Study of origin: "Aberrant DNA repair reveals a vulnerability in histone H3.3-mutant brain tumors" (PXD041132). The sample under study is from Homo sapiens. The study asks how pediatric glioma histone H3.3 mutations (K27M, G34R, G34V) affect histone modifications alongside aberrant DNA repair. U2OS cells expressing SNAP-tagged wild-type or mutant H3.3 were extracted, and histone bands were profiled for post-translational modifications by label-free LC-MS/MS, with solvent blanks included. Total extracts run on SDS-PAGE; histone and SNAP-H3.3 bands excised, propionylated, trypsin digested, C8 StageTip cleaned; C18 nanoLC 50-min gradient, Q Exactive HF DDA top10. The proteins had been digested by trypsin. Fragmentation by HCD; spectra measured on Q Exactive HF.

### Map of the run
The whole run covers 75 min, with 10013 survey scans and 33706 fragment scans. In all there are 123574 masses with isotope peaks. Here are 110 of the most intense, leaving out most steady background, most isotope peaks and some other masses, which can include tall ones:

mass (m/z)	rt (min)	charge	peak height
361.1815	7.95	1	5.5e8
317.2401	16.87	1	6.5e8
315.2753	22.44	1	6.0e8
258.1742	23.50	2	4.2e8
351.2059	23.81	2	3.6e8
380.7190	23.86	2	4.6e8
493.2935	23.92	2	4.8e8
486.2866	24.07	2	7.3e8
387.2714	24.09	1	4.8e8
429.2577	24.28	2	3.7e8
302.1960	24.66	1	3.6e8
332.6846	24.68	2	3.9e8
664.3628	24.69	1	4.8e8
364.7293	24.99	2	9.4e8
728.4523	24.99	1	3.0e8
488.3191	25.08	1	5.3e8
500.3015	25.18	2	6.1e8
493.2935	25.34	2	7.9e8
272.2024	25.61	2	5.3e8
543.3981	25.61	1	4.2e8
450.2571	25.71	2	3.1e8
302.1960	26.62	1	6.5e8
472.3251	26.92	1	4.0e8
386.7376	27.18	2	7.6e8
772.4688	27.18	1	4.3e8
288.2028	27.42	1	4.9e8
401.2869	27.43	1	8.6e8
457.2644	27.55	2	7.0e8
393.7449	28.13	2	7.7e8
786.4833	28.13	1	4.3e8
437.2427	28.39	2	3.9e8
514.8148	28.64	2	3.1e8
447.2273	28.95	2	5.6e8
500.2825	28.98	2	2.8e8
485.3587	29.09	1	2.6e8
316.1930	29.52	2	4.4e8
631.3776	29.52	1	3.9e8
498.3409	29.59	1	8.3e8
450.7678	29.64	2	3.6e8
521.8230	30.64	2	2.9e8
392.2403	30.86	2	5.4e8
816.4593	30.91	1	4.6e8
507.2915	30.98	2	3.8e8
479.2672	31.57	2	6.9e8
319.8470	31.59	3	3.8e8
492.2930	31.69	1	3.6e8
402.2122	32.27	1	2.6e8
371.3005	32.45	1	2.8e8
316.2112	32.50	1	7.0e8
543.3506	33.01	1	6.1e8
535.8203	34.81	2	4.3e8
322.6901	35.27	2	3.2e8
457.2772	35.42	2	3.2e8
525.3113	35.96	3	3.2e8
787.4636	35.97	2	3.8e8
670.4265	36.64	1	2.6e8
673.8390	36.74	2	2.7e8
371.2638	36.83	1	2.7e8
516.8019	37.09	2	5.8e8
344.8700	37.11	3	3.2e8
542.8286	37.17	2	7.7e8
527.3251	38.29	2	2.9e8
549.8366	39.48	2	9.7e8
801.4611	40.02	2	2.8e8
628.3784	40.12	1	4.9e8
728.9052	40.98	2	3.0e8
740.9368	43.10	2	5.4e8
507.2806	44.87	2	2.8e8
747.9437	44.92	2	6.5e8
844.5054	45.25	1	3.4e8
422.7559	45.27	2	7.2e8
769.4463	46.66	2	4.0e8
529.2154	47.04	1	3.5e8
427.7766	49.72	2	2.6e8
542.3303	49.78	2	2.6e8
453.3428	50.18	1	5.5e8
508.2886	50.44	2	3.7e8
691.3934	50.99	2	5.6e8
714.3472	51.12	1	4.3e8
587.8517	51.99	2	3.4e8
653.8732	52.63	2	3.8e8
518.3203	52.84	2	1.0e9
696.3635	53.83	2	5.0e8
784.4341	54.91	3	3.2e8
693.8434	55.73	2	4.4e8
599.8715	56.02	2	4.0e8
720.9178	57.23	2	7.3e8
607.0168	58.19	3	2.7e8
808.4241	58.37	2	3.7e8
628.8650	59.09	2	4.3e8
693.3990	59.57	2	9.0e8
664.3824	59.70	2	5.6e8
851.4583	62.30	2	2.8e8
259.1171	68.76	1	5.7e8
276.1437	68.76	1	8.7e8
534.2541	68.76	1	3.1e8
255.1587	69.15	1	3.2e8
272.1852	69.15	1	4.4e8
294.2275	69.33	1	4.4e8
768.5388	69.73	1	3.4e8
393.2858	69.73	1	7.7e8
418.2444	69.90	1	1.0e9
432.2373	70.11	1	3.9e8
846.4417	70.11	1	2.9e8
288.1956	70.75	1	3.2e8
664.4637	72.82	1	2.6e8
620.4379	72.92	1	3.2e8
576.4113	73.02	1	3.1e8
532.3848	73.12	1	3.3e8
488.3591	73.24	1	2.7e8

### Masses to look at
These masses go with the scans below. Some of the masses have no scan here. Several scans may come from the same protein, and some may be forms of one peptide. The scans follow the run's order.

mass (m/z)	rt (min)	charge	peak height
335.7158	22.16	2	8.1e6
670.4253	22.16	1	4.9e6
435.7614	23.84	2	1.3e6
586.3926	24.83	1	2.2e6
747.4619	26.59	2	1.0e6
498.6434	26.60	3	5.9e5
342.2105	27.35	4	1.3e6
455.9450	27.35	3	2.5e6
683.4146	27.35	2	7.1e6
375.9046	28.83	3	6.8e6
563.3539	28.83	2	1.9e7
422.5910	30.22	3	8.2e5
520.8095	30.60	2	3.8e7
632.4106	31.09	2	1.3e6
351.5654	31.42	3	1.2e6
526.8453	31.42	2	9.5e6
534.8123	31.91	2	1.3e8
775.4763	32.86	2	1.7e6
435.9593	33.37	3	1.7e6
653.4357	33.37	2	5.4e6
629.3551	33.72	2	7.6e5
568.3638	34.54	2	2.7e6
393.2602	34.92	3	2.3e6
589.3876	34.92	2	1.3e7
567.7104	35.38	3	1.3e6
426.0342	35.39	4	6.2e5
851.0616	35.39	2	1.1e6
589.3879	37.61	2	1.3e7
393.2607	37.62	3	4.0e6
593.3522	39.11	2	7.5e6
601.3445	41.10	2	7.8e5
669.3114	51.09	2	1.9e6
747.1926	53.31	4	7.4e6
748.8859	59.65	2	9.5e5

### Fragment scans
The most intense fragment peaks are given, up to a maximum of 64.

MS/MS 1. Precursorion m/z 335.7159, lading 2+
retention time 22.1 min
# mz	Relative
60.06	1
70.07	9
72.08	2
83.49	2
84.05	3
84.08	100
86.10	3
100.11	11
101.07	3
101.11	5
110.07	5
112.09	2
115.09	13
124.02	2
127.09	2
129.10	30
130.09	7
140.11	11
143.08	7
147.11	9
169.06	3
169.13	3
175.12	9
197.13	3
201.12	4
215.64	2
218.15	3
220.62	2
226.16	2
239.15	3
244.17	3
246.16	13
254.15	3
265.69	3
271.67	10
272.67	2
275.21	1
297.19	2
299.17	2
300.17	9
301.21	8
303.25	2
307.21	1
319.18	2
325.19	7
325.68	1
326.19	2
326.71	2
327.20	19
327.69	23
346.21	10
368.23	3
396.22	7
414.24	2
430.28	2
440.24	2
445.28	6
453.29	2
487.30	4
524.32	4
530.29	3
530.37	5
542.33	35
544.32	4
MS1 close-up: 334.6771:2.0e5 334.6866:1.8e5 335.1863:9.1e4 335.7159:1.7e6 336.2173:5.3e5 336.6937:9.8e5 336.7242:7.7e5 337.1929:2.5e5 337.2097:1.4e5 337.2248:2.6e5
Possible sequences:
  KPVGAAK, 0.95
Assignments:
- 147.11: y1+
- 218.15: y2+
- 346.21: y4+
- 445.28: y5+
- 542.33: y6+
- 271.67: y6++
- 226.16: b2+
- 453.29: b5+
- 524.32: b6+
- 129.10: y1-H2O+
- 130.09: y1-NH3+
- 201.12: y2-NH3+
- 307.21: b3-H2O+
- 254.15: b6-NH3++
- 101.11: a1+
- 326.71: p-H2O++
- 327.20: p-NH3++
- 299.17: int. VGAA
- 325.19: int. PVGA
- 396.22: int. PVGAA
- 70.07: immonium P
- 72.08: immonium V
- 84.08: immonium K-NH3

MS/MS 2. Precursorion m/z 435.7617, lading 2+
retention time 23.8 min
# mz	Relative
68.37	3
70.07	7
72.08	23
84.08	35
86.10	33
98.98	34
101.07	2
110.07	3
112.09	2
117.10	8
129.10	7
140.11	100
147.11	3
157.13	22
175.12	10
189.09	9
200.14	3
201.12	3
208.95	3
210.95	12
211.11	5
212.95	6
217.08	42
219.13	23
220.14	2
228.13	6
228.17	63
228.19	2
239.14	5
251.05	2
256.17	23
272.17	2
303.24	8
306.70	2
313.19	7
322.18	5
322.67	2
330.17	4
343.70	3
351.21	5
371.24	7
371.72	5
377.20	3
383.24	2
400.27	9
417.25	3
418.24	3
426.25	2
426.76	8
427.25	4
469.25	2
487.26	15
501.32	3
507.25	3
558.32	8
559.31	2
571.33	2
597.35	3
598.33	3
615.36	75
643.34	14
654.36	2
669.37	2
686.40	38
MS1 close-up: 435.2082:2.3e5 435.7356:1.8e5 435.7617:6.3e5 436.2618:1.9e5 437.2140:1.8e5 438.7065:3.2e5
Possible sequences:
  K(+56.03)AGGTPRK, 0.85
  (+56.03)-KAGGTPRK, 0.05
Assignments (first sequence):
- 147.11: y1+
- 400.27: y3+
- 501.32: y4+
- 615.36: y6+
- 686.40: y7+
- 343.70: y7++
- 256.17: b2+
- 313.19: b3+
- 129.10: y1-H2O+
- 383.24: y3-NH3+
- 597.35: y6-H2O+
- 598.33: y6-NH3+
- 669.37: y7-NH3+
- 239.14: b2-NH3+
- 157.13: a1+
- 228.17: a2+
- 426.76: p-H2O++
- 427.25: p-NH3++
- 70.07: immonium P
- 84.08: immonium K-NH3
- 112.09: immonium R-NH3

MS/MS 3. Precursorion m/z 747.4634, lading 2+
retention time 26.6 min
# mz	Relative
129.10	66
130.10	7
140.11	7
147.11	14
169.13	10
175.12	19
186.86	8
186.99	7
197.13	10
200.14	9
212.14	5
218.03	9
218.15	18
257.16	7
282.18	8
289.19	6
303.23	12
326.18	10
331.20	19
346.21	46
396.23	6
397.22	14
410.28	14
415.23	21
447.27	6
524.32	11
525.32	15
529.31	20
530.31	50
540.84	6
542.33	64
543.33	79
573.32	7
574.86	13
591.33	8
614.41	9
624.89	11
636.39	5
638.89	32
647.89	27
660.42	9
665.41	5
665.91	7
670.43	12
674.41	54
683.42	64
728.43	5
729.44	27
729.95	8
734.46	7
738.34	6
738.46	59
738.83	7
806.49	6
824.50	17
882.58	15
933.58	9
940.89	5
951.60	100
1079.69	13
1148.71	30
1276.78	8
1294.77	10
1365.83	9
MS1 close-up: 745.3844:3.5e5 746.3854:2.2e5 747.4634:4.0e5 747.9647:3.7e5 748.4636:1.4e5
Compared with scan 1, this peptide measures about 823.50 Da heavier. Recurring here: scan 1's y1+, y2+, y4+ and y6+. Moved by the same mass, divided by the ion's charge: that scan's b5+ to 1276.78 (b13+ here), y6++ to 683.42 (y14++ here).
Possible sequences:
  KAGGTKPK(+56.03)KPVGAAK, 0.90
Assignments:
- 147.11: y1+
- 218.15: y2+
- 289.19: y3+
- 346.21: y4+
- 542.33: y6+
- 670.43: y7+
- 951.60: y9+
- 1079.69: y10+
- 1294.77: y13+
- 647.89: y13++
- 1365.83: y14+
- 683.42: y14++
- 200.14: b2+
- 257.16: b3+
- 415.23: b5+
- 543.33: b6+
- 824.50: b8+
- 1148.71: b11+
- 574.86: b11++
- 1276.78: b13+
- 638.89: b13++
- 674.41: b14++
- 129.10: y1-H2O+
- 397.22: b5-H2O+
- 806.49: b8-H2O+
- 665.41: b14-H2O++
- 738.46: p-H2O++
- 169.13: int. PV-CO
- 197.13: int. PV
- 282.18: int. PK(+56.03)
- 396.23: int. PVGAA
- 410.28: int. KPK(+56.03)
- 665.91: b14-H2O++ M+1

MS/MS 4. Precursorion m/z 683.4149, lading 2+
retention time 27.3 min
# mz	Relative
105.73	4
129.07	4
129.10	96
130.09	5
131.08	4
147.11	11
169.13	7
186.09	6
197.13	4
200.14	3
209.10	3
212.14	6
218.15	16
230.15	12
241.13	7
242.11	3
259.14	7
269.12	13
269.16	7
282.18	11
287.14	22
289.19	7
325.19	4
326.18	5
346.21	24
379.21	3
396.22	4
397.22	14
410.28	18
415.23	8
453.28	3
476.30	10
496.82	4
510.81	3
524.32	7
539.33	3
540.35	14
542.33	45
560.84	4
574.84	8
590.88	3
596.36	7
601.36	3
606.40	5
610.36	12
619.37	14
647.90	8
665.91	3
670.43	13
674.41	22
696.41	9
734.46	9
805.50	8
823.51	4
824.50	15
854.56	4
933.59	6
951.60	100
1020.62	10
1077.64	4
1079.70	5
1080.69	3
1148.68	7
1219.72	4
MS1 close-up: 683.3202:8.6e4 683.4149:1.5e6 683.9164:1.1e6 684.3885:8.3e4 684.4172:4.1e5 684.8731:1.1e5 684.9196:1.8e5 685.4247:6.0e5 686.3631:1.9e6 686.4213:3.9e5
Compared with scan 3, this peptide measures about 128.10 Da lighter. Shared peaks include scan 3's y2+, y3+, y4+, y6+, y7+, y9+, y10+ and y13++. Moved by the same mass: scan 3's b3+ to 129.07 (b2+ here), b5+ to 287.14 (b4+ here), b6+ to 415.23 (b5+ here), b8+ to 696.41 (b7+ here), b11+ to 1020.62 (b10+ here).
Possible sequences:
  AGGTKPK(+56.03)KPVGAAK, 0.90
Assignments:
- 147.11: y1+
- 218.15: y2+
- 289.19: y3+
- 346.21: y4+
- 542.33: y6+
- 670.43: y7+
- 951.60: y9+
- 476.30: y9++
- 1079.70: y10+
- 540.35: y10++
- 590.88: y11++
- 647.90: y13++
- 129.07: b2+
- 186.09: b3+
- 287.14: b4+
- 415.23: b5+
- 696.41: b7+
- 824.50: b8+
- 1020.62: b10+
- 510.81: b10++
- 1077.64: b11+
- 539.33: b11++
- 1148.68: b12+
- 574.84: b12++
- 1219.72: b13+
- 610.36: b13++
- 129.10: y1-H2O+
- 130.09: y1-NH3+
- 200.14: y2-H2O+
- 269.12: b4-H2O+
- 397.22: b5-H2O+
- 601.36: b13-H2O++
- 259.14: a4+
- 674.41: p-H2O++
- 169.13: int. PV-CO
- 197.13: int. PV
- 212.14: int. TK-H2O
- 230.15: int. TK
- 282.18: int. PK(+56.03)
- 325.19: int. PVGA
- 396.22: int. PVGAA
- 410.28: int. KPK(+56.03)
- 606.40: int. PK(+56.03)KPV

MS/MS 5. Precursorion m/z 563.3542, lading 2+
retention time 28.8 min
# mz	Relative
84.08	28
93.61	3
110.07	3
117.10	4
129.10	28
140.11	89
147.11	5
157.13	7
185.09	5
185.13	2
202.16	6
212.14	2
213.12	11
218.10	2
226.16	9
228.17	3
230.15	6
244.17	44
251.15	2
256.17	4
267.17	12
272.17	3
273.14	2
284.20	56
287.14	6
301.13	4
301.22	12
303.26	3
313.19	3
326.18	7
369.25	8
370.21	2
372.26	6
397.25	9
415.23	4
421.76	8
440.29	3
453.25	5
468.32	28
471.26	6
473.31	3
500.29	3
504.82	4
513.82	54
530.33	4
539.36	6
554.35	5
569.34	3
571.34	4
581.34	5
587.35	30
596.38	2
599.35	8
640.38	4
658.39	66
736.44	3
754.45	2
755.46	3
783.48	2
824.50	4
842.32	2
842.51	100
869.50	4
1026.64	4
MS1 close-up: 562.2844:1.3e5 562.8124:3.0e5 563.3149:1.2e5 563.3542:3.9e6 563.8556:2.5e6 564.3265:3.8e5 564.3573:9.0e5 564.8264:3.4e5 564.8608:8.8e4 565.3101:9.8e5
Possible sequences:
  VK(+56.03)K(+56.03)AGGTKPK, 0.90
Assignments:
- 147.11: y1+
- 244.17: y2+
- 372.26: y3+
- 473.31: y4+
- 530.33: y5+
- 587.35: y6+
- 658.39: y7+
- 842.51: y8+
- 421.76: y8++
- 1026.64: y9+
- 513.82: y9++
- 284.20: b2+
- 468.32: b3+
- 539.36: b4+
- 596.38: b5+
- 754.45: b7+
- 129.10: y1-H2O+
- 226.16: y2-H2O+
- 569.34: y6-H2O+
- 640.38: y7-H2O+
- 824.50: y8-H2O+
- 504.82: y9-H2O++
- 267.17: b2-NH3+
- 736.44: b7-H2O+
- 554.35: p-H2O++
- 202.16: int. TK-CO
- 212.14: int. TK-H2O
- 228.17: int. K(+56.03)A-CO
- 230.15: int. TK
- 256.17: int. K(+56.03)A
- 287.14: int. AGGT
- 313.19: int. K(+56.03)AG
- 369.25: int. K(+56.03)K(+56.03)
- 370.21: int. K(+56.03)AGG
- 440.29: int. K(+56.03)K(+56.03)A
- 84.08: immonium K-NH3

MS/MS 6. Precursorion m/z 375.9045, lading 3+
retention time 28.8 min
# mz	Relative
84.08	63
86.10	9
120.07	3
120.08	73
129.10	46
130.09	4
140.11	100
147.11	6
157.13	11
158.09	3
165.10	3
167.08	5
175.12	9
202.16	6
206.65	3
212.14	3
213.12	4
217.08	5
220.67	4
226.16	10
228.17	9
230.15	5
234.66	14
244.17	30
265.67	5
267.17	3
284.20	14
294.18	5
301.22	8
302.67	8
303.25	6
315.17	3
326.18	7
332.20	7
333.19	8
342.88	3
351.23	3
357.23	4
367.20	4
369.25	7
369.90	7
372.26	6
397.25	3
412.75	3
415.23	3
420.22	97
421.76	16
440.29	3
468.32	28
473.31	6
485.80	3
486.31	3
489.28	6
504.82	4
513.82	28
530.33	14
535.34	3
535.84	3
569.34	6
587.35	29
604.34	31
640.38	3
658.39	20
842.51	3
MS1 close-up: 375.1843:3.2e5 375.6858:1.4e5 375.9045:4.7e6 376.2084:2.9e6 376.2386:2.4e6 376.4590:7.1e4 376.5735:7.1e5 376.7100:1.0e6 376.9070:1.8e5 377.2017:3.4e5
The same neutral mass as scan 5, at another charge and at about the same time. Shared peaks include that scan's y3+, y4+, y5+, y6+, y7+, y8+, y8++ and y9++.
Possible sequences:
  VK(+56.03)K(+56.03)AGGTKPK, 0.90
Assignments:
- 147.11: y1+
- 244.17: y2+
- 372.26: y3+
- 473.31: y4+
- 530.33: y5+
- 265.67: y5++
- 587.35: y6+
- 294.18: y6++
- 658.39: y7+
- 842.51: y8+
- 421.76: y8++
- 513.82: y9++
- 342.88: y9+++
- 284.20: b2+
- 468.32: b3+
- 234.66: b3++
- 129.10: y1-H2O+
- 130.09: y1-NH3+
- 226.16: y2-H2O+
- 569.34: y6-H2O+
- 640.38: y7-H2O+
- 412.75: y8-H2O++
- 504.82: y9-H2O++
- 267.17: b2-NH3+
- 369.90: p-H2O+++
- 440.29: int. K(+56.03)K(+56.03)A
- 84.08: immonium K-NH3

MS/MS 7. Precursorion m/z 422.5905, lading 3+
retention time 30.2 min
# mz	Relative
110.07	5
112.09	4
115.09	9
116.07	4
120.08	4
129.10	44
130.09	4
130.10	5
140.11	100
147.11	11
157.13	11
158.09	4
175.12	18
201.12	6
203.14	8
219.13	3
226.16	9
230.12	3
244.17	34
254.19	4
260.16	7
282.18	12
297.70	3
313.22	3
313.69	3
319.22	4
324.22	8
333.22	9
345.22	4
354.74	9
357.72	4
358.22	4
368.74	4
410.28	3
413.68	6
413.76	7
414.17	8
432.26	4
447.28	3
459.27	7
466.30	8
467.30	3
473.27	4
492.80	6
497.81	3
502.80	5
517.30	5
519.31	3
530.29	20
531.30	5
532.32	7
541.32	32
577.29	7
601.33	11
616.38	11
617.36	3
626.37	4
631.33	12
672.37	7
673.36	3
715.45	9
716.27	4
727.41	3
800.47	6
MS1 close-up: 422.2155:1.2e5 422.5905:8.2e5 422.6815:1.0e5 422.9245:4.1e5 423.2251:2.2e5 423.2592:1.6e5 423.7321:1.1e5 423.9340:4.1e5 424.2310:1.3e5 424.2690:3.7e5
Possible sequences:
  K(+56.03)PK(+56.03)KAAGGATPK, 0.65
  K(+56.03)PKK(+56.03)AAGGATPK, 0.15
  (+56.03)-KPK(+56.03)KAAGGATPK, 0.05
Assignments (first sequence):
- 147.11: y1+
- 244.17: y2+
- 345.22: y3+
- 473.27: y5+
- 530.29: y6+
- 601.33: y7+
- 672.37: y8+
- 800.47: y9+
- 492.80: y10++
- 541.32: y11++
- 282.18: b2+
- 466.30: b3+
- 297.70: b4++
- 333.22: b5++
- 368.74: b6++
- 129.10: y1-H2O+
- 130.09: y1-NH3+
- 226.16: y2-H2O+
- 532.32: y11-H2O++
- 324.22: b5-H2O++
- 502.80: b10-H2O++
- 157.13: a1+
- 254.19: a2+
- 230.12: int. GAT
- 410.28: int. PK(+56.03)K

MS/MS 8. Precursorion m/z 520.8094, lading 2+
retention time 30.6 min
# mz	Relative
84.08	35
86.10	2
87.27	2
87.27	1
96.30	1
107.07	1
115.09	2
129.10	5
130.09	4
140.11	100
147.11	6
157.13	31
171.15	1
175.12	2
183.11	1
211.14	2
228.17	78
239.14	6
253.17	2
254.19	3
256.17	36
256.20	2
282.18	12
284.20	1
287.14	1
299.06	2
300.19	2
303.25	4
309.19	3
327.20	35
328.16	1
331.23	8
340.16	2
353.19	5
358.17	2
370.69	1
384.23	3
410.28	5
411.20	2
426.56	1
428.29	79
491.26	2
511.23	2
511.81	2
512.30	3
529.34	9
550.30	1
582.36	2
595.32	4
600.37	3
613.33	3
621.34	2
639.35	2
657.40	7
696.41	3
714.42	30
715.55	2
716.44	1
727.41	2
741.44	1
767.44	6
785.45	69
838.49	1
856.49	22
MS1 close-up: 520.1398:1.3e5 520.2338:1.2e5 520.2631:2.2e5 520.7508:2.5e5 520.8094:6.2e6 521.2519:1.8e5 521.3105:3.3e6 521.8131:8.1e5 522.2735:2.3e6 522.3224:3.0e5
Possible sequences:
  K(+56.03)AAGGATPK(+56.03)K, 0.90
Assignments:
- 147.11: y1+
- 331.23: y2+
- 428.29: y3+
- 529.34: y4+
- 600.37: y5+
- 657.40: y6+
- 714.42: y7+
- 785.45: y8+
- 856.49: y9+
- 256.17: b2+
- 327.20: b3+
- 384.23: b4+
- 613.33: b7+
- 129.10: y1-H2O+
- 130.09: y1-NH3+
- 410.28: y3-H2O+
- 582.36: y5-H2O+
- 767.44: y8-H2O+
- 239.14: b2-NH3+
- 309.19: b3-H2O+
- 595.32: b7-H2O+
- 157.13: a1+
- 228.17: a2+
- 511.81: p-H2O++
- 512.30: p-NH3++
- 254.19: int. PK(+56.03)-CO
- 282.18: int. PK(+56.03)
- 84.08: immonium K-NH3

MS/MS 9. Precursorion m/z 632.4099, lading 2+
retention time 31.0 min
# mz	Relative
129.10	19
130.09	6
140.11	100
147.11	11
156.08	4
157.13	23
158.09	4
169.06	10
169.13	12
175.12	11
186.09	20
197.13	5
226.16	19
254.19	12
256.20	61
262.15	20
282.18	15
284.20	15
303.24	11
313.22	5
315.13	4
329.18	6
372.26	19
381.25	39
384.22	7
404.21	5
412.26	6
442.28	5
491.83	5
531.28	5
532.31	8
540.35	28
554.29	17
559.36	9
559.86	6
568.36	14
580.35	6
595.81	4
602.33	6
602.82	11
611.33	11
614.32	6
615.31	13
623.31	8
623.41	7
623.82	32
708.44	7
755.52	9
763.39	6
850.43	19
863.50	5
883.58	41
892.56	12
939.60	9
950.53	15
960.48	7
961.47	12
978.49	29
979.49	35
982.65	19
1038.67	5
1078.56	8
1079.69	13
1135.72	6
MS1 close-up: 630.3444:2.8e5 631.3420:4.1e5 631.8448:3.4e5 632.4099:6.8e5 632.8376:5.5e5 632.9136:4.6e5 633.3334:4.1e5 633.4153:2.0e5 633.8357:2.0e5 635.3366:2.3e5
Possible sequences:
  K(+56.03)PVGAAKK(+56.03)PKK, 0.75
  K(+56.03)PVGAAK(+56.03)KPKK, 0.15
Assignments (first sequence):
- 147.11: y1+
- 372.26: y3+
- 755.52: y6+
- 883.58: y8+
- 982.65: y9+
- 491.83: y9++
- 1079.69: y10+
- 540.35: y10++
- 282.18: b2+
- 381.25: b3+
- 580.35: b6+
- 708.44: b7+
- 892.56: b8+
- 559.36: b10++
- 129.10: y1-H2O+
- 130.09: y1-NH3+
- 157.13: a1+
- 254.19: a2+
- 623.41: p-H2O++

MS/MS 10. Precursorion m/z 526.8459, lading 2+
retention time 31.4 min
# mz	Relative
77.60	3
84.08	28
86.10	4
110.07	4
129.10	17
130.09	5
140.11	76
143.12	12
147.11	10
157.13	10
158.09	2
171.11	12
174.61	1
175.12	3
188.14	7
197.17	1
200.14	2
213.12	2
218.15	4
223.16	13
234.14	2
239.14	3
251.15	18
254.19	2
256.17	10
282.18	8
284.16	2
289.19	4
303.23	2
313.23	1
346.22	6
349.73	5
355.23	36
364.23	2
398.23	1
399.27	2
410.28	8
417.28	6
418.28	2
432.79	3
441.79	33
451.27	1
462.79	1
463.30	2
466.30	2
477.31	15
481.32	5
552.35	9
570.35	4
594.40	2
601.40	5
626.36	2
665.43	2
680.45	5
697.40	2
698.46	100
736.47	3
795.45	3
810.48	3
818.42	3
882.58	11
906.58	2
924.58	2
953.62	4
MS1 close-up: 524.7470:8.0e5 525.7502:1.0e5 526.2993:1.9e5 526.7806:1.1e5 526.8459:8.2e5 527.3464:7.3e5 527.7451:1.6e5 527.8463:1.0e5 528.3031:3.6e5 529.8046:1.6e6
Possible sequences:
  VAK(+56.03)PK(+56.03)KAAK, 0.90
Assignments:
- 147.11: y1+
- 218.15: y2+
- 289.19: y3+
- 417.28: y4+
- 601.40: y5+
- 698.46: y6+
- 349.73: y6++
- 882.58: y7+
- 441.79: y7++
- 953.62: y8+
- 477.31: y8++
- 171.11: b2+
- 355.23: b3+
- 906.58: b8+
- 129.10: y1-H2O+
- 130.09: y1-NH3+
- 200.14: y2-H2O+
- 399.27: y4-H2O+
- 143.12: a2+
- 254.19: int. K(+56.03)P-CO
- 256.17: int. AK(+56.03)
- 282.18: int. K(+56.03)P
- 313.23: int. K(+56.03)K
- 410.28: int. PK(+56.03)K
- 466.30: int. K(+56.03)PK(+56.03)
- 481.32: int. PK(+56.03)KA
- 552.35: int. PK(+56.03)KAA
- 84.08: immonium K-NH3

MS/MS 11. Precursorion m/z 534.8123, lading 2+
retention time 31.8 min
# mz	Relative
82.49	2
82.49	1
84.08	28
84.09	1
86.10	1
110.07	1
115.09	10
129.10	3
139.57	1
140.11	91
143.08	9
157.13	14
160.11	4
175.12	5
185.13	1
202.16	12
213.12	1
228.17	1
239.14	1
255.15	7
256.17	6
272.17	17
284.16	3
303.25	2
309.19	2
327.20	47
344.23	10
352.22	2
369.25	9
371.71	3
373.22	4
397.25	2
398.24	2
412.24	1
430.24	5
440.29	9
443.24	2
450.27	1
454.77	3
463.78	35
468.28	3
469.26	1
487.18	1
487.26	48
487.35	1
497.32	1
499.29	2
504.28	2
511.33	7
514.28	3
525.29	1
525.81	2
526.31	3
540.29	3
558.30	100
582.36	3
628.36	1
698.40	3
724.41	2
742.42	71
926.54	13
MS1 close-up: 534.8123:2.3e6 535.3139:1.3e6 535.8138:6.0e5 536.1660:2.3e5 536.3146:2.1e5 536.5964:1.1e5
Possible sequences:
  AAK(+56.03)K(+56.03)AGGTPR, 0.90
Assignments:
- 175.12: y1+
- 272.17: y2+
- 373.22: y3+
- 430.24: y4+
- 487.26: y5+
- 558.30: y6+
- 742.42: y7+
- 371.71: y7++
- 926.54: y8+
- 463.78: y8++
- 499.29: y9++
- 143.08: b2+
- 327.20: b3+
- 511.33: b4+
- 582.36: b5+
- 255.15: y2-NH3+
- 412.24: y4-H2O+
- 469.26: y5-H2O+
- 540.29: y6-H2O+
- 724.41: y7-H2O+
- 454.77: y8-H2O++
- 309.19: b3-H2O+
- 115.09: a2+
- 525.81: p-H2O++
- 228.17: int. AK(+56.03)-CO
- 256.17: int. AK(+56.03)
- 369.25: int. K(+56.03)K(+56.03)
- 440.29: int. AK(+56.03)K(+56.03)

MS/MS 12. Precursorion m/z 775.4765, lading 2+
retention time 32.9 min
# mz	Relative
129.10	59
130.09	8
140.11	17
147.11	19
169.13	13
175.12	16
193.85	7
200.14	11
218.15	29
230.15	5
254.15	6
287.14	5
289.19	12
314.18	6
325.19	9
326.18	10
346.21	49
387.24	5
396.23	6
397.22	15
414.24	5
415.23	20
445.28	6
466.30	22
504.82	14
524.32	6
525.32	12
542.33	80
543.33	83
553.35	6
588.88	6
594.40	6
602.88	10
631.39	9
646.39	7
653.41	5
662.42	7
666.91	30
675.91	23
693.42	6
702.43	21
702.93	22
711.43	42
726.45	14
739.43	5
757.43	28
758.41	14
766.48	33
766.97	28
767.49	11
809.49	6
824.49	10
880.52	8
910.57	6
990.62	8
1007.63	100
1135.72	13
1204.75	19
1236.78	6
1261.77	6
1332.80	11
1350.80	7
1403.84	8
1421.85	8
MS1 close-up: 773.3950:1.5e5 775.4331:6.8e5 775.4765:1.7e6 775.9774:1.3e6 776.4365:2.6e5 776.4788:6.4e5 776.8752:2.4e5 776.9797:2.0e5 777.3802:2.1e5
Compared with scan 3, the neutral mass is about 56.03 Da heavier. The peaks in common include scan 3's b5+, b6+, b8+, y1+, y2+, y3+, y4+ and y6+. Shifted by that mass, divided by the ion's charge: scan 3's b11+ to 1204.75, b11++ to 602.88, b13+ to 1332.80, b13++ to 666.91, b14++ to 702.43.
Possible sequences:
  KAGGTKPK(+56.03)K(+56.03)PVGAAK, 0.90
Assignments:
- 147.11: y1+
- 218.15: y2+
- 289.19: y3+
- 346.21: y4+
- 445.28: y5+
- 542.33: y6+
- 726.45: y7+
- 910.57: y8+
- 1007.63: y9+
- 1135.72: y10+
- 1236.78: y11+
- 1350.80: y13+
- 675.91: y13++
- 1421.85: y14+
- 711.43: y14++
- 200.14: b2+
- 314.18: b4+
- 415.23: b5+
- 543.33: b6+
- 824.49: b8+
- 504.82: b9++
- 553.35: b10++
- 1204.75: b11+
- 602.88: b11++
- 1261.77: b12+
- 631.39: b12++
- 1332.80: b13+
- 666.91: b13++
- 1403.84: b14+
- 702.43: b14++
- 129.10: y1-H2O+
- 130.09: y1-NH3+
- 702.93: y14-NH3++
- 397.22: b5-H2O+
- 525.32: b6-H2O+
- 990.62: b9-H2O+
- 693.42: b14-H2O++
- 387.24: a5+
- 766.48: p-H2O++
- 766.97: p-NH3++
- 230.15: int. TK
- 254.15: int. PVG
- 287.14: int. AGGT
- 325.19: int. PVGA
- 396.23: int. PVGAA
- 466.30: int. PK(+56.03)K(+56.03)
- 594.40: int. KPK(+56.03)K(+56.03)
- 662.42: int. PK(+56.03)K(+56.03)PV

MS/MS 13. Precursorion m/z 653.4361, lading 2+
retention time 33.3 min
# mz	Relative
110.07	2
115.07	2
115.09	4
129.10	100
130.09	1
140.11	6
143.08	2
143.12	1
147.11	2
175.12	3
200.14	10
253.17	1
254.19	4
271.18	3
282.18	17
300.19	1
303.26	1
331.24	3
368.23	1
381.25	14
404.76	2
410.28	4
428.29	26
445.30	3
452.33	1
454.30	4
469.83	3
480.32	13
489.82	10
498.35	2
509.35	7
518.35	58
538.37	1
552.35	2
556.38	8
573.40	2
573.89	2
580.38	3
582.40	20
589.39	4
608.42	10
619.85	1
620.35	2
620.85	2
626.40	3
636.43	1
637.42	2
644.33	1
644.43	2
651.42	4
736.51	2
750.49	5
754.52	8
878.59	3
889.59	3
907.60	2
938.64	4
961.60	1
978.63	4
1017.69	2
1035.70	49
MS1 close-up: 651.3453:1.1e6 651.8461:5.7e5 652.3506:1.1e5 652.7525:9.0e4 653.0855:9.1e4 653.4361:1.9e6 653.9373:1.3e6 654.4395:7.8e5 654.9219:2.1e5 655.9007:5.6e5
Possible sequences:
  AAKPK(+56.03)VVKPK(+56.03)K, 0.90
Assignments:
- 147.11: y1+
- 331.24: y2+
- 428.29: y3+
- 556.38: y4+
- 754.52: y6+
- 938.64: y7+
- 469.83: y7++
- 1035.70: y8+
- 518.35: y8++
- 582.40: y9++
- 143.08: b2+
- 271.18: b3+
- 368.23: b4+
- 552.35: b5+
- 651.42: b6+
- 750.49: b7+
- 878.59: b8+
- 580.38: b10++
- 129.10: y1-H2O+
- 130.09: y1-NH3+
- 410.28: y3-H2O+
- 538.37: y4-H2O+
- 573.89: y9-NH3++
- 253.17: b3-H2O+
- 115.09: a2+
- 644.43: p-H2O++
- 200.14: int. AK
- 254.19: int. PK(+56.03)-CO
- 282.18: int. PK(+56.03)
- 381.25: int. PK(+56.03)V
- 480.32: int. PK(+56.03)VV
- 509.35: int. KPK(+56.03)V
- 608.42: int. PK(+56.03)VVK

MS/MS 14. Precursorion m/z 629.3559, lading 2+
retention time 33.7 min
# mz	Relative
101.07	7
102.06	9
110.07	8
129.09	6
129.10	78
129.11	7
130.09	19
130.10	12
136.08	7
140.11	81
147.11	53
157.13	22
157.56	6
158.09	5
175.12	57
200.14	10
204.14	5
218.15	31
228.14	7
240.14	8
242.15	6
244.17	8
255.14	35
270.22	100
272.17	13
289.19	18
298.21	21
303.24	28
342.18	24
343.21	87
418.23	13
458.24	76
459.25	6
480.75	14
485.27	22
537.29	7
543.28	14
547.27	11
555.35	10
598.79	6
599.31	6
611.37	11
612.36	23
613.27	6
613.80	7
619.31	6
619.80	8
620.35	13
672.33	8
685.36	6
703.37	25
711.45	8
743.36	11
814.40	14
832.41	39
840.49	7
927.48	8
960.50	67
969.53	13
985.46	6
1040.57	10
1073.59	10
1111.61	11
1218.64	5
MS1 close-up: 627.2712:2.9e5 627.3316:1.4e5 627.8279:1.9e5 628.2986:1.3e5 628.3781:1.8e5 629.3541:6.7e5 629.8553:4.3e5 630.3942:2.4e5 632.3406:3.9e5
Possible sequences:
  K(+56.03)IKEGVEEAAK, 0.90
Assignments:
- 147.11: y1+
- 218.15: y2+
- 289.19: y3+
- 418.23: y4+
- 547.27: y5+
- 703.37: y7+
- 832.41: y8+
- 960.50: y9+
- 480.75: y9++
- 1073.59: y10+
- 537.29: y10++
- 298.21: b2+
- 555.35: b4+
- 711.45: b6+
- 840.49: b7+
- 969.53: b8+
- 485.27: b8++
- 1040.57: b9+
- 1111.61: b10+
- 129.10: y1-H2O+
- 130.09: y1-NH3+
- 200.14: y2-H2O+
- 685.36: y7-H2O+
- 814.40: y8-H2O+
- 157.13: a1+
- 270.22: a2+
- 620.35: p-H2O++
- 102.06: immonium E

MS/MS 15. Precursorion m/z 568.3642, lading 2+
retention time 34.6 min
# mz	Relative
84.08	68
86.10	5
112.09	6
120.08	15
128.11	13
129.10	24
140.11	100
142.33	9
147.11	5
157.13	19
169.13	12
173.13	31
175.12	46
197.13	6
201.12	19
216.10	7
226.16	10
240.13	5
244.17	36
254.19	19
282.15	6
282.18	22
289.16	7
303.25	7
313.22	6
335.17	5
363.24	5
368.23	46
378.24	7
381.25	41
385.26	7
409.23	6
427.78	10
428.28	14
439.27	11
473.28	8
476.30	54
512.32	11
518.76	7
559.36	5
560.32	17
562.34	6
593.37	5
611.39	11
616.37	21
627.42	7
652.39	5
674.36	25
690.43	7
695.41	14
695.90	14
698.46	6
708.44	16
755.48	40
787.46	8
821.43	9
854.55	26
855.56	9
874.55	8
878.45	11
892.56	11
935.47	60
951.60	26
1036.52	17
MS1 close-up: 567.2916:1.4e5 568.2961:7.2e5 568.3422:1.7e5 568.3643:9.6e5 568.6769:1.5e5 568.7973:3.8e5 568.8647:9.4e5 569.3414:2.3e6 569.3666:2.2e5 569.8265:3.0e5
Possible sequences:
  K(+56.03)PVGAAKK(+56.03)PK, 0.80
  (+56.03)-KPVGAAKK(+56.03)PK, 0.05
Assignments (first sequence):
- 147.11: y1+
- 244.17: y2+
- 428.28: y3+
- 627.42: y5+
- 698.46: y6+
- 755.48: y7+
- 378.24: y7++
- 854.55: y8+
- 427.78: y8++
- 951.60: y9+
- 476.30: y9++
- 282.18: b2+
- 381.25: b3+
- 708.44: b7+
- 892.56: b8+
- 129.10: y1-H2O+
- 226.16: y2-H2O+
- 363.24: b3-H2O+
- 562.34: b6-H2O+
- 690.43: b7-H2O+
- 874.55: b8-H2O+
- 157.13: a1+
- 254.19: a2+
- 559.36: p-H2O++
- 84.08: immonium K-NH3

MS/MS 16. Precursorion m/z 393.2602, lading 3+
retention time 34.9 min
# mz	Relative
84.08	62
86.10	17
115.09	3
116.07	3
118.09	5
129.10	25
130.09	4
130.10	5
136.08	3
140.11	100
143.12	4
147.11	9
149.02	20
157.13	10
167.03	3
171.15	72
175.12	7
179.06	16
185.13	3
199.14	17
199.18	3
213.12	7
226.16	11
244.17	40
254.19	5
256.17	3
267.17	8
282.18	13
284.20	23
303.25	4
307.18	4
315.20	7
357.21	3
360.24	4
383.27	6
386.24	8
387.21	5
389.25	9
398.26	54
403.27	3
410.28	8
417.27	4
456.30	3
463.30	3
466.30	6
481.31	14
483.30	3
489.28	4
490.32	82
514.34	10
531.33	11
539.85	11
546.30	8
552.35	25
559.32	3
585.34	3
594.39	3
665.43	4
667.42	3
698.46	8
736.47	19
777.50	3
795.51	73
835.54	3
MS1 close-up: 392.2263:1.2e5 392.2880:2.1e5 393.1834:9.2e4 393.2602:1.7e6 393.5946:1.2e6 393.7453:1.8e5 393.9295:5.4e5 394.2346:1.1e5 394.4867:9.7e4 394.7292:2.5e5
Possible sequences:
  VVK(+56.03)PK(+56.03)KAAPK, 0.85
Assignments:
- 147.11: y1+
- 244.17: y2+
- 315.20: y3+
- 386.24: y4+
- 514.34: y5+
- 698.46: y6+
- 795.51: y7+
- 398.26: y7++
- 490.32: y8++
- 539.85: y9++
- 360.24: y9+++
- 199.14: b2+
- 383.27: b3+
- 129.10: y1-H2O+
- 130.09: y1-NH3+
- 226.16: y2-H2O+
- 171.15: a2+
- 254.19: int. K(+56.03)P-CO
- 282.18: int. K(+56.03)P
- 284.20: int. VK(+56.03)
- 410.28: int. PK(+56.03)K
- 466.30: int. K(+56.03)PK(+56.03)
- 481.31: int. PK(+56.03)KA
- 552.35: int. PK(+56.03)KAA
- 594.39: int. K(+56.03)PK(+56.03)K
- 84.08: immonium K-NH3

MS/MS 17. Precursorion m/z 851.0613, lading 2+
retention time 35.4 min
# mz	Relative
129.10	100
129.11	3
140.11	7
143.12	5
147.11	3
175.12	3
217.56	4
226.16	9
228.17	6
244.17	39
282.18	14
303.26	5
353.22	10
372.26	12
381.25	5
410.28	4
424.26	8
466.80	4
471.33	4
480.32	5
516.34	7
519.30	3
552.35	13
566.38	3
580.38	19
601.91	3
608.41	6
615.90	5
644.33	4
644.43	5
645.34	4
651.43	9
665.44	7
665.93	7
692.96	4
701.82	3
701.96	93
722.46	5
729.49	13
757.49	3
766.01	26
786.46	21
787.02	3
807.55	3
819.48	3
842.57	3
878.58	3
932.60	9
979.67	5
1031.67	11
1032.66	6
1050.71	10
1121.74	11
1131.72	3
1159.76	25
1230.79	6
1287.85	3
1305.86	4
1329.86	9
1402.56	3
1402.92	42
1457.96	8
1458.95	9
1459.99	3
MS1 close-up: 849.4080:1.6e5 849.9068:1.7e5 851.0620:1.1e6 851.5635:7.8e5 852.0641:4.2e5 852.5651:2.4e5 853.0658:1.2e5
Possible sequences:
  AVKPK(+56.03)AAKPK(+56.03)VVKPK, 0.85
  AVKPK(+56.03)AAK(+56.03)PKVVKPK, 0.05
Assignments (first sequence):
- 147.11: y1+
- 244.17: y2+
- 372.26: y3+
- 471.33: y4+
- 979.67: y8+
- 1050.71: y9+
- 1121.74: y10+
- 1305.86: y11+
- 1402.92: y12+
- 701.96: y12++
- 766.01: y13++
- 580.38: b5+
- 651.43: b6+
- 722.46: b7+
- 1131.72: b10+
- 1230.79: b11+
- 615.90: b11++
- 1329.86: b12+
- 665.44: b12++
- 1457.96: b13+
- 729.49: b13++
- 129.10: y1-H2O+
- 226.16: y2-H2O+
- 757.49: y13-NH3++
- 282.18: b3-NH3+
- 353.22: b7-NH3++
- 143.12: a2+
- 228.17: int. VK
- 381.25: int. PK(+56.03)V
- 410.28: int. KPK(+56.03)
- 424.26: int. PK(+56.03)AA
- 480.32: int. PK(+56.03)VV
- 552.35: int. PK(+56.03)AAK
- 1458.95: b13+ M+1

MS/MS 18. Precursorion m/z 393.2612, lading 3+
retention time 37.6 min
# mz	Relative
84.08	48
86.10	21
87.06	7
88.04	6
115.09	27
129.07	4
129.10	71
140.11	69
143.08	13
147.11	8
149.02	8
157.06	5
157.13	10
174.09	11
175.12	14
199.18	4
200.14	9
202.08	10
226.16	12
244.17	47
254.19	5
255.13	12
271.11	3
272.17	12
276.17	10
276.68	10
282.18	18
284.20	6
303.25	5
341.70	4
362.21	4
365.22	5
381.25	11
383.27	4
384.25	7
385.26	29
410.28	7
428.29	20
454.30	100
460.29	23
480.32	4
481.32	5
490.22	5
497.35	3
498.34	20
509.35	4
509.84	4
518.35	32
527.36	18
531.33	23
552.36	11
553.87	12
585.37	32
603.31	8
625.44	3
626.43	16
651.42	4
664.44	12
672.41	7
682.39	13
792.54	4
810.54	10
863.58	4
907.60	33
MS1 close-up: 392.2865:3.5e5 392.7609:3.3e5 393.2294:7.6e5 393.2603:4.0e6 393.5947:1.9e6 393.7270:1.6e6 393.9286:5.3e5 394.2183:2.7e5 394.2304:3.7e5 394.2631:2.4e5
Compared with scan 13, the neutral mass is about 128.10 Da lighter. Recurring here: that scan's b2+, b5+, b6+ and y1+. Shifted by that mass, divided by the ion's charge: that scan's y4+ to 428.29 (y3+ here), y6+ to 626.43 (y5+ here), y7+ to 810.54 (y6+ here), y8+ to 907.60 (y7+ here), y8++ to 454.30 (y7++ here).
Possible sequences:
  AAKPK(+56.03)VVK(+56.03)PK, 0.90
Assignments:
- 147.11: y1+
- 244.17: y2+
- 428.29: y3+
- 527.36: y4+
- 626.43: y5+
- 810.54: y6+
- 907.60: y7+
- 454.30: y7++
- 518.35: y8++
- 553.87: y9++
- 143.08: b2+
- 552.36: b5+
- 276.68: b5++
- 651.42: b6+
- 129.10: y1-H2O+
- 226.16: y2-H2O+
- 410.28: y3-H2O+
- 509.84: y8-NH3++
- 115.09: a2+
- 381.25: int. PK(+56.03)V
- 383.27: int. K(+56.03)VV
- 480.32: int. PK(+56.03)VV
- 664.44: int. PK(+56.03)VVK(+56.03)
- 84.08: immonium K-NH3

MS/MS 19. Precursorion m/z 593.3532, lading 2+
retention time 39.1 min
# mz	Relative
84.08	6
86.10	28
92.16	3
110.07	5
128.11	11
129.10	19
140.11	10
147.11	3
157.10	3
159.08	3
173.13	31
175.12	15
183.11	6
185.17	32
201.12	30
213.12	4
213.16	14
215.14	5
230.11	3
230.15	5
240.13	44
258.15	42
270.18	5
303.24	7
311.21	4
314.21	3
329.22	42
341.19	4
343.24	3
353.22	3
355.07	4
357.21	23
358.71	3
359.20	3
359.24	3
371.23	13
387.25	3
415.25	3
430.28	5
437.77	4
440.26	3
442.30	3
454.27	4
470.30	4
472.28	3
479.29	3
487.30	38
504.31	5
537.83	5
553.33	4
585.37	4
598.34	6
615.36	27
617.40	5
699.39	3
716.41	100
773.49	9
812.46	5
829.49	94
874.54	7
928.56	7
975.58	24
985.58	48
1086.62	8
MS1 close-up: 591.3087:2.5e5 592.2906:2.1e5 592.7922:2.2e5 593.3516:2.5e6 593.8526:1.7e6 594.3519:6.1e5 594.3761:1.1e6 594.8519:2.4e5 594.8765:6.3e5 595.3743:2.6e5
Possible sequences:
  SLGTVLQQALR, 0.99
Assignments:
- 175.12: y1+
- 359.24: y3+
- 487.30: y4+
- 615.36: y5+
- 928.56: y8+
- 985.58: y9+
- 201.12: b2+
- 258.15: b3+
- 359.20: b4+
- 598.34: y5-NH3+
- 183.11: b2-H2O+
- 240.13: b3-H2O+
- 341.19: b4-H2O+
- 440.26: b5-H2O+
- 553.33: b6-H2O+
- 173.13: a2+
- 230.15: a3+
- 314.21: int. TVL
- 371.23: int. LGTV
- 86.10: immonium L/I

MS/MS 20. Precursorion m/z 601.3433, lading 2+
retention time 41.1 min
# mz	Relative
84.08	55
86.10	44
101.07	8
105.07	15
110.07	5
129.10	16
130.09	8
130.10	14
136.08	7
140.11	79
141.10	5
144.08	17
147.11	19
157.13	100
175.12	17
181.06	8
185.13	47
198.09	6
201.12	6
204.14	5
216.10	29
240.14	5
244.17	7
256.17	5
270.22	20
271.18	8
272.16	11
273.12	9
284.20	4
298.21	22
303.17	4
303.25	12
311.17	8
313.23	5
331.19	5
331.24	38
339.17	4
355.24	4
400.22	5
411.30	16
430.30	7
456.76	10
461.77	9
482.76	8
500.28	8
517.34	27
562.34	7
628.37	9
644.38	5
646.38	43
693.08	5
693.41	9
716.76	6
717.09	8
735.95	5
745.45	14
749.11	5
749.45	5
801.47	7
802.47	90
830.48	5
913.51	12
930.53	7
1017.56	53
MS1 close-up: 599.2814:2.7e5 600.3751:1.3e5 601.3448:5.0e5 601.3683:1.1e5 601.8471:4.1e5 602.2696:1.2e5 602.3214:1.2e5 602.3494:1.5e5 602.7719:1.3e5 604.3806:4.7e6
Possible sequences:
  ALSQGVESVK(+56.03)K, 0.90
Assignments:
- 147.11: y1+
- 331.24: y2+
- 430.30: y3+
- 517.34: y4+
- 646.38: y5+
- 745.45: y6+
- 802.47: y7+
- 930.53: y8+
- 1017.56: y9+
- 185.13: b2+
- 272.16: b3+
- 400.22: b4+
- 129.10: y1-H2O+
- 130.09: y1-NH3+
- 313.23: y2-H2O+
- 628.37: y5-H2O+
- 913.51: y8-NH3+
- 456.76: y8-H2O++
- 500.28: y9-H2O++
- 157.13: a2+
- 244.17: a3+
- 198.09: int. SQ-H2O
- 201.12: int. LS
- 216.10: int. SQ
- 273.12: int. SQG
- 284.20: int. VK(+56.03)
- 84.08: immonium K-NH3
- 86.10: immonium L/I
- 101.07: immonium Q

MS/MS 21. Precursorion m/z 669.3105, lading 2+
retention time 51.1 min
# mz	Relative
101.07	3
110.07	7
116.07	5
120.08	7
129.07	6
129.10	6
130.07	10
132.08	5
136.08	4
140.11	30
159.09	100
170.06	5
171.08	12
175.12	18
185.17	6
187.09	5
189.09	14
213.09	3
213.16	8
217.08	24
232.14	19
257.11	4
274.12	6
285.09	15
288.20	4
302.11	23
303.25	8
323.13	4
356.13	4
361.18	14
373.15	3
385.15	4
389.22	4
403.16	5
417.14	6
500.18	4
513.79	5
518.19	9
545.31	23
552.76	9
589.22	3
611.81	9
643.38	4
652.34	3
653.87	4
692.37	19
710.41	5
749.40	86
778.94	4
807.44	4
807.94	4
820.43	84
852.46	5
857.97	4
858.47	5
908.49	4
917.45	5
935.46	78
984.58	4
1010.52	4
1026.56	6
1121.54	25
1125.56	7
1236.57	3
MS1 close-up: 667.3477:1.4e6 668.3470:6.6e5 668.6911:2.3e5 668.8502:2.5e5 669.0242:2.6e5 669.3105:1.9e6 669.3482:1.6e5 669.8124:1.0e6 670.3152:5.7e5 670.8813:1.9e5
Possible sequences:
  TDWDAGFK(+56.03)EGR, 0.90
Assignments:
- 175.12: y1+
- 232.14: y2+
- 361.18: y3+
- 545.31: y4+
- 692.37: y5+
- 749.40: y6+
- 820.43: y7+
- 935.46: y8+
- 1121.54: y9+
- 1236.57: y10+
- 217.08: b2+
- 518.19: b4+
- 589.22: b5+
- 917.45: y8-H2O+
- 552.76: y9-NH3++
- 385.15: b3-H2O+
- 500.18: b4-H2O+
- 189.09: a2+
- 101.07: int. AG-CO
- 129.07: int. AG
- 274.12: int. DW-CO
- 302.11: int. DW
- 373.15: int. WDA
- 389.22: int. GFK(+56.03)
- 417.14: int. DWD
- 120.08: immonium F
- 159.09: immonium W

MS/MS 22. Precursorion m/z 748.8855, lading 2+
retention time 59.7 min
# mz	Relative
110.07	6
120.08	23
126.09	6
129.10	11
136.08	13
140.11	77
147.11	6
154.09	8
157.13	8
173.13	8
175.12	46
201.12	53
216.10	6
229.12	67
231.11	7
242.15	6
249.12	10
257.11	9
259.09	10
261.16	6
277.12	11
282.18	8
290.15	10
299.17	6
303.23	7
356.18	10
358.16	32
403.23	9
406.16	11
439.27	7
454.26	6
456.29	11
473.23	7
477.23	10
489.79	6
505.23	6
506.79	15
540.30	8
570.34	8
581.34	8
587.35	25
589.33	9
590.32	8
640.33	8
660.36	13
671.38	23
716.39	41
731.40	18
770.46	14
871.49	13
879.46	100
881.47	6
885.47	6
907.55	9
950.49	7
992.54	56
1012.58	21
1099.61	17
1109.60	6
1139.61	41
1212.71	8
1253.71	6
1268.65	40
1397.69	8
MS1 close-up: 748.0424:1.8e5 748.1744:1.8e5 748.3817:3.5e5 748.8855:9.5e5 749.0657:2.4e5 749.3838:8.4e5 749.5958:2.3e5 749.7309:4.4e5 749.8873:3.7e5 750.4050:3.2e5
Possible sequences:
  VEEFLYEK(+56.03)LDR, 0.90
Assignments:
- 175.12: y1+
- 290.15: y2+
- 403.23: y3+
- 587.35: y4+
- 716.39: y5+
- 879.46: y6+
- 992.54: y7+
- 1139.61: y8+
- 1268.65: y9+
- 1397.69: y10+
- 229.12: b2+
- 358.16: b3+
- 505.23: b4+
- 201.12: a2+
- 477.23: a4+
- 249.12: int. EF-CO
- 259.09: int. EE
- 261.16: int. FL
- 277.12: int. EF
- 406.16: int. EEF
- 590.32: int. LYEK(+56.03)
- 120.08: immonium F
- 136.08: immonium Y

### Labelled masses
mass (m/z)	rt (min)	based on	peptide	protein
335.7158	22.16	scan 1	KPVGAAK	H1-2
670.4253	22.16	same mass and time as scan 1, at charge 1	KPVGAAK	H1-2
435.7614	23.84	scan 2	K(+56.03)AGGTPRK (site uncertain)	H1-2
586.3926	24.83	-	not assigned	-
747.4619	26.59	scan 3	KAGGTKPK(+56.03)KPVGAAK	H1-2
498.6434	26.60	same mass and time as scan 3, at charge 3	KAGGTKPK(+56.03)KPVGAAK	H1-2
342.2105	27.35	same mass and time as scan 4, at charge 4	AGGTKPK(+56.03)KPVGAAK	H1-2
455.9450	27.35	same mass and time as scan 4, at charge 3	AGGTKPK(+56.03)KPVGAAK	H1-2
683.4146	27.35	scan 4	AGGTKPK(+56.03)KPVGAAK	H1-2
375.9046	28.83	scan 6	VK(+56.03)K(+56.03)AGGTKPK	H1-2
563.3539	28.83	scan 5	VK(+56.03)K(+56.03)AGGTKPK	H1-2
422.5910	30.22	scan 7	K(+56.03)PK(+56.03)KAAGGATPK (site uncertain)	H1-2
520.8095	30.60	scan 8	K(+56.03)AAGGATPK(+56.03)K	H1-2
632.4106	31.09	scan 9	K(+56.03)PVGAAKK(+56.03)PKK (site uncertain)	H1-2
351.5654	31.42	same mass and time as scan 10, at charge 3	VAK(+56.03)PK(+56.03)KAAK	H1-2
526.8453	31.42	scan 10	VAK(+56.03)PK(+56.03)KAAK	H1-2
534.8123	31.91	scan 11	AAK(+56.03)K(+56.03)AGGTPR	H1-2
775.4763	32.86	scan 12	KAGGTKPK(+56.03)K(+56.03)PVGAAK	H1-2
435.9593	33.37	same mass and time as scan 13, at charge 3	AAKPK(+56.03)VVKPK(+56.03)K	H1-2
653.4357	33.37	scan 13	AAKPK(+56.03)VVKPK(+56.03)K	H1-2
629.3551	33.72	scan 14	K(+56.03)IKEGVEEAAK	TIMM44
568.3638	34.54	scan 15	K(+56.03)PVGAAKK(+56.03)PK (site uncertain)	H1-2
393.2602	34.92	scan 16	VVK(+56.03)PK(+56.03)KAAPK	H1-2
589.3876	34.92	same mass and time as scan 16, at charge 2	VVK(+56.03)PK(+56.03)KAAPK	H1-2
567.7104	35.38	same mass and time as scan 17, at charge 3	AVKPK(+56.03)AAKPK(+56.03)VVKPK (site uncertain)	H1-2
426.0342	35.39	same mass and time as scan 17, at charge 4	AVKPK(+56.03)AAKPK(+56.03)VVKPK (site uncertain)	H1-2
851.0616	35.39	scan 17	AVKPK(+56.03)AAKPK(+56.03)VVKPK (site uncertain)	H1-2
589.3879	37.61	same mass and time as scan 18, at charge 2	AAKPK(+56.03)VVK(+56.03)PK	H1-2
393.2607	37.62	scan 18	AAKPK(+56.03)VVK(+56.03)PK	H1-2
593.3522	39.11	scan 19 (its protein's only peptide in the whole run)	SLGTVLQQALR	MRGPRD (rests on one peptide)
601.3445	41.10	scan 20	ALSQGVESVK(+56.03)K	TIMM44
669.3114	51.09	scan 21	TDWDAGFK(+56.03)EGR	NCBP2
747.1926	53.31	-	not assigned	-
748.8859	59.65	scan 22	VEEFLYEK(+56.03)LDR	SH3GLB2

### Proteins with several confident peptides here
- Scans 1, 2, 3, 4, 5, 6, 7, 8, 9, 10, 11, 12, 13, 15, 16, 17 and 18: 15 peptides of Histone H1.2 (H1-2, P16403). These scans cover residues 24-34, 120-149, 179-187 and 192-211 of its 213 residues.
- Scans 14 and 20: 2 peptides of Mitochondrial import inner membrane translocase subunit TIM44 (TIMM44, O43615). These scans cover residues 144-154 and 178-188 of its 452 residues.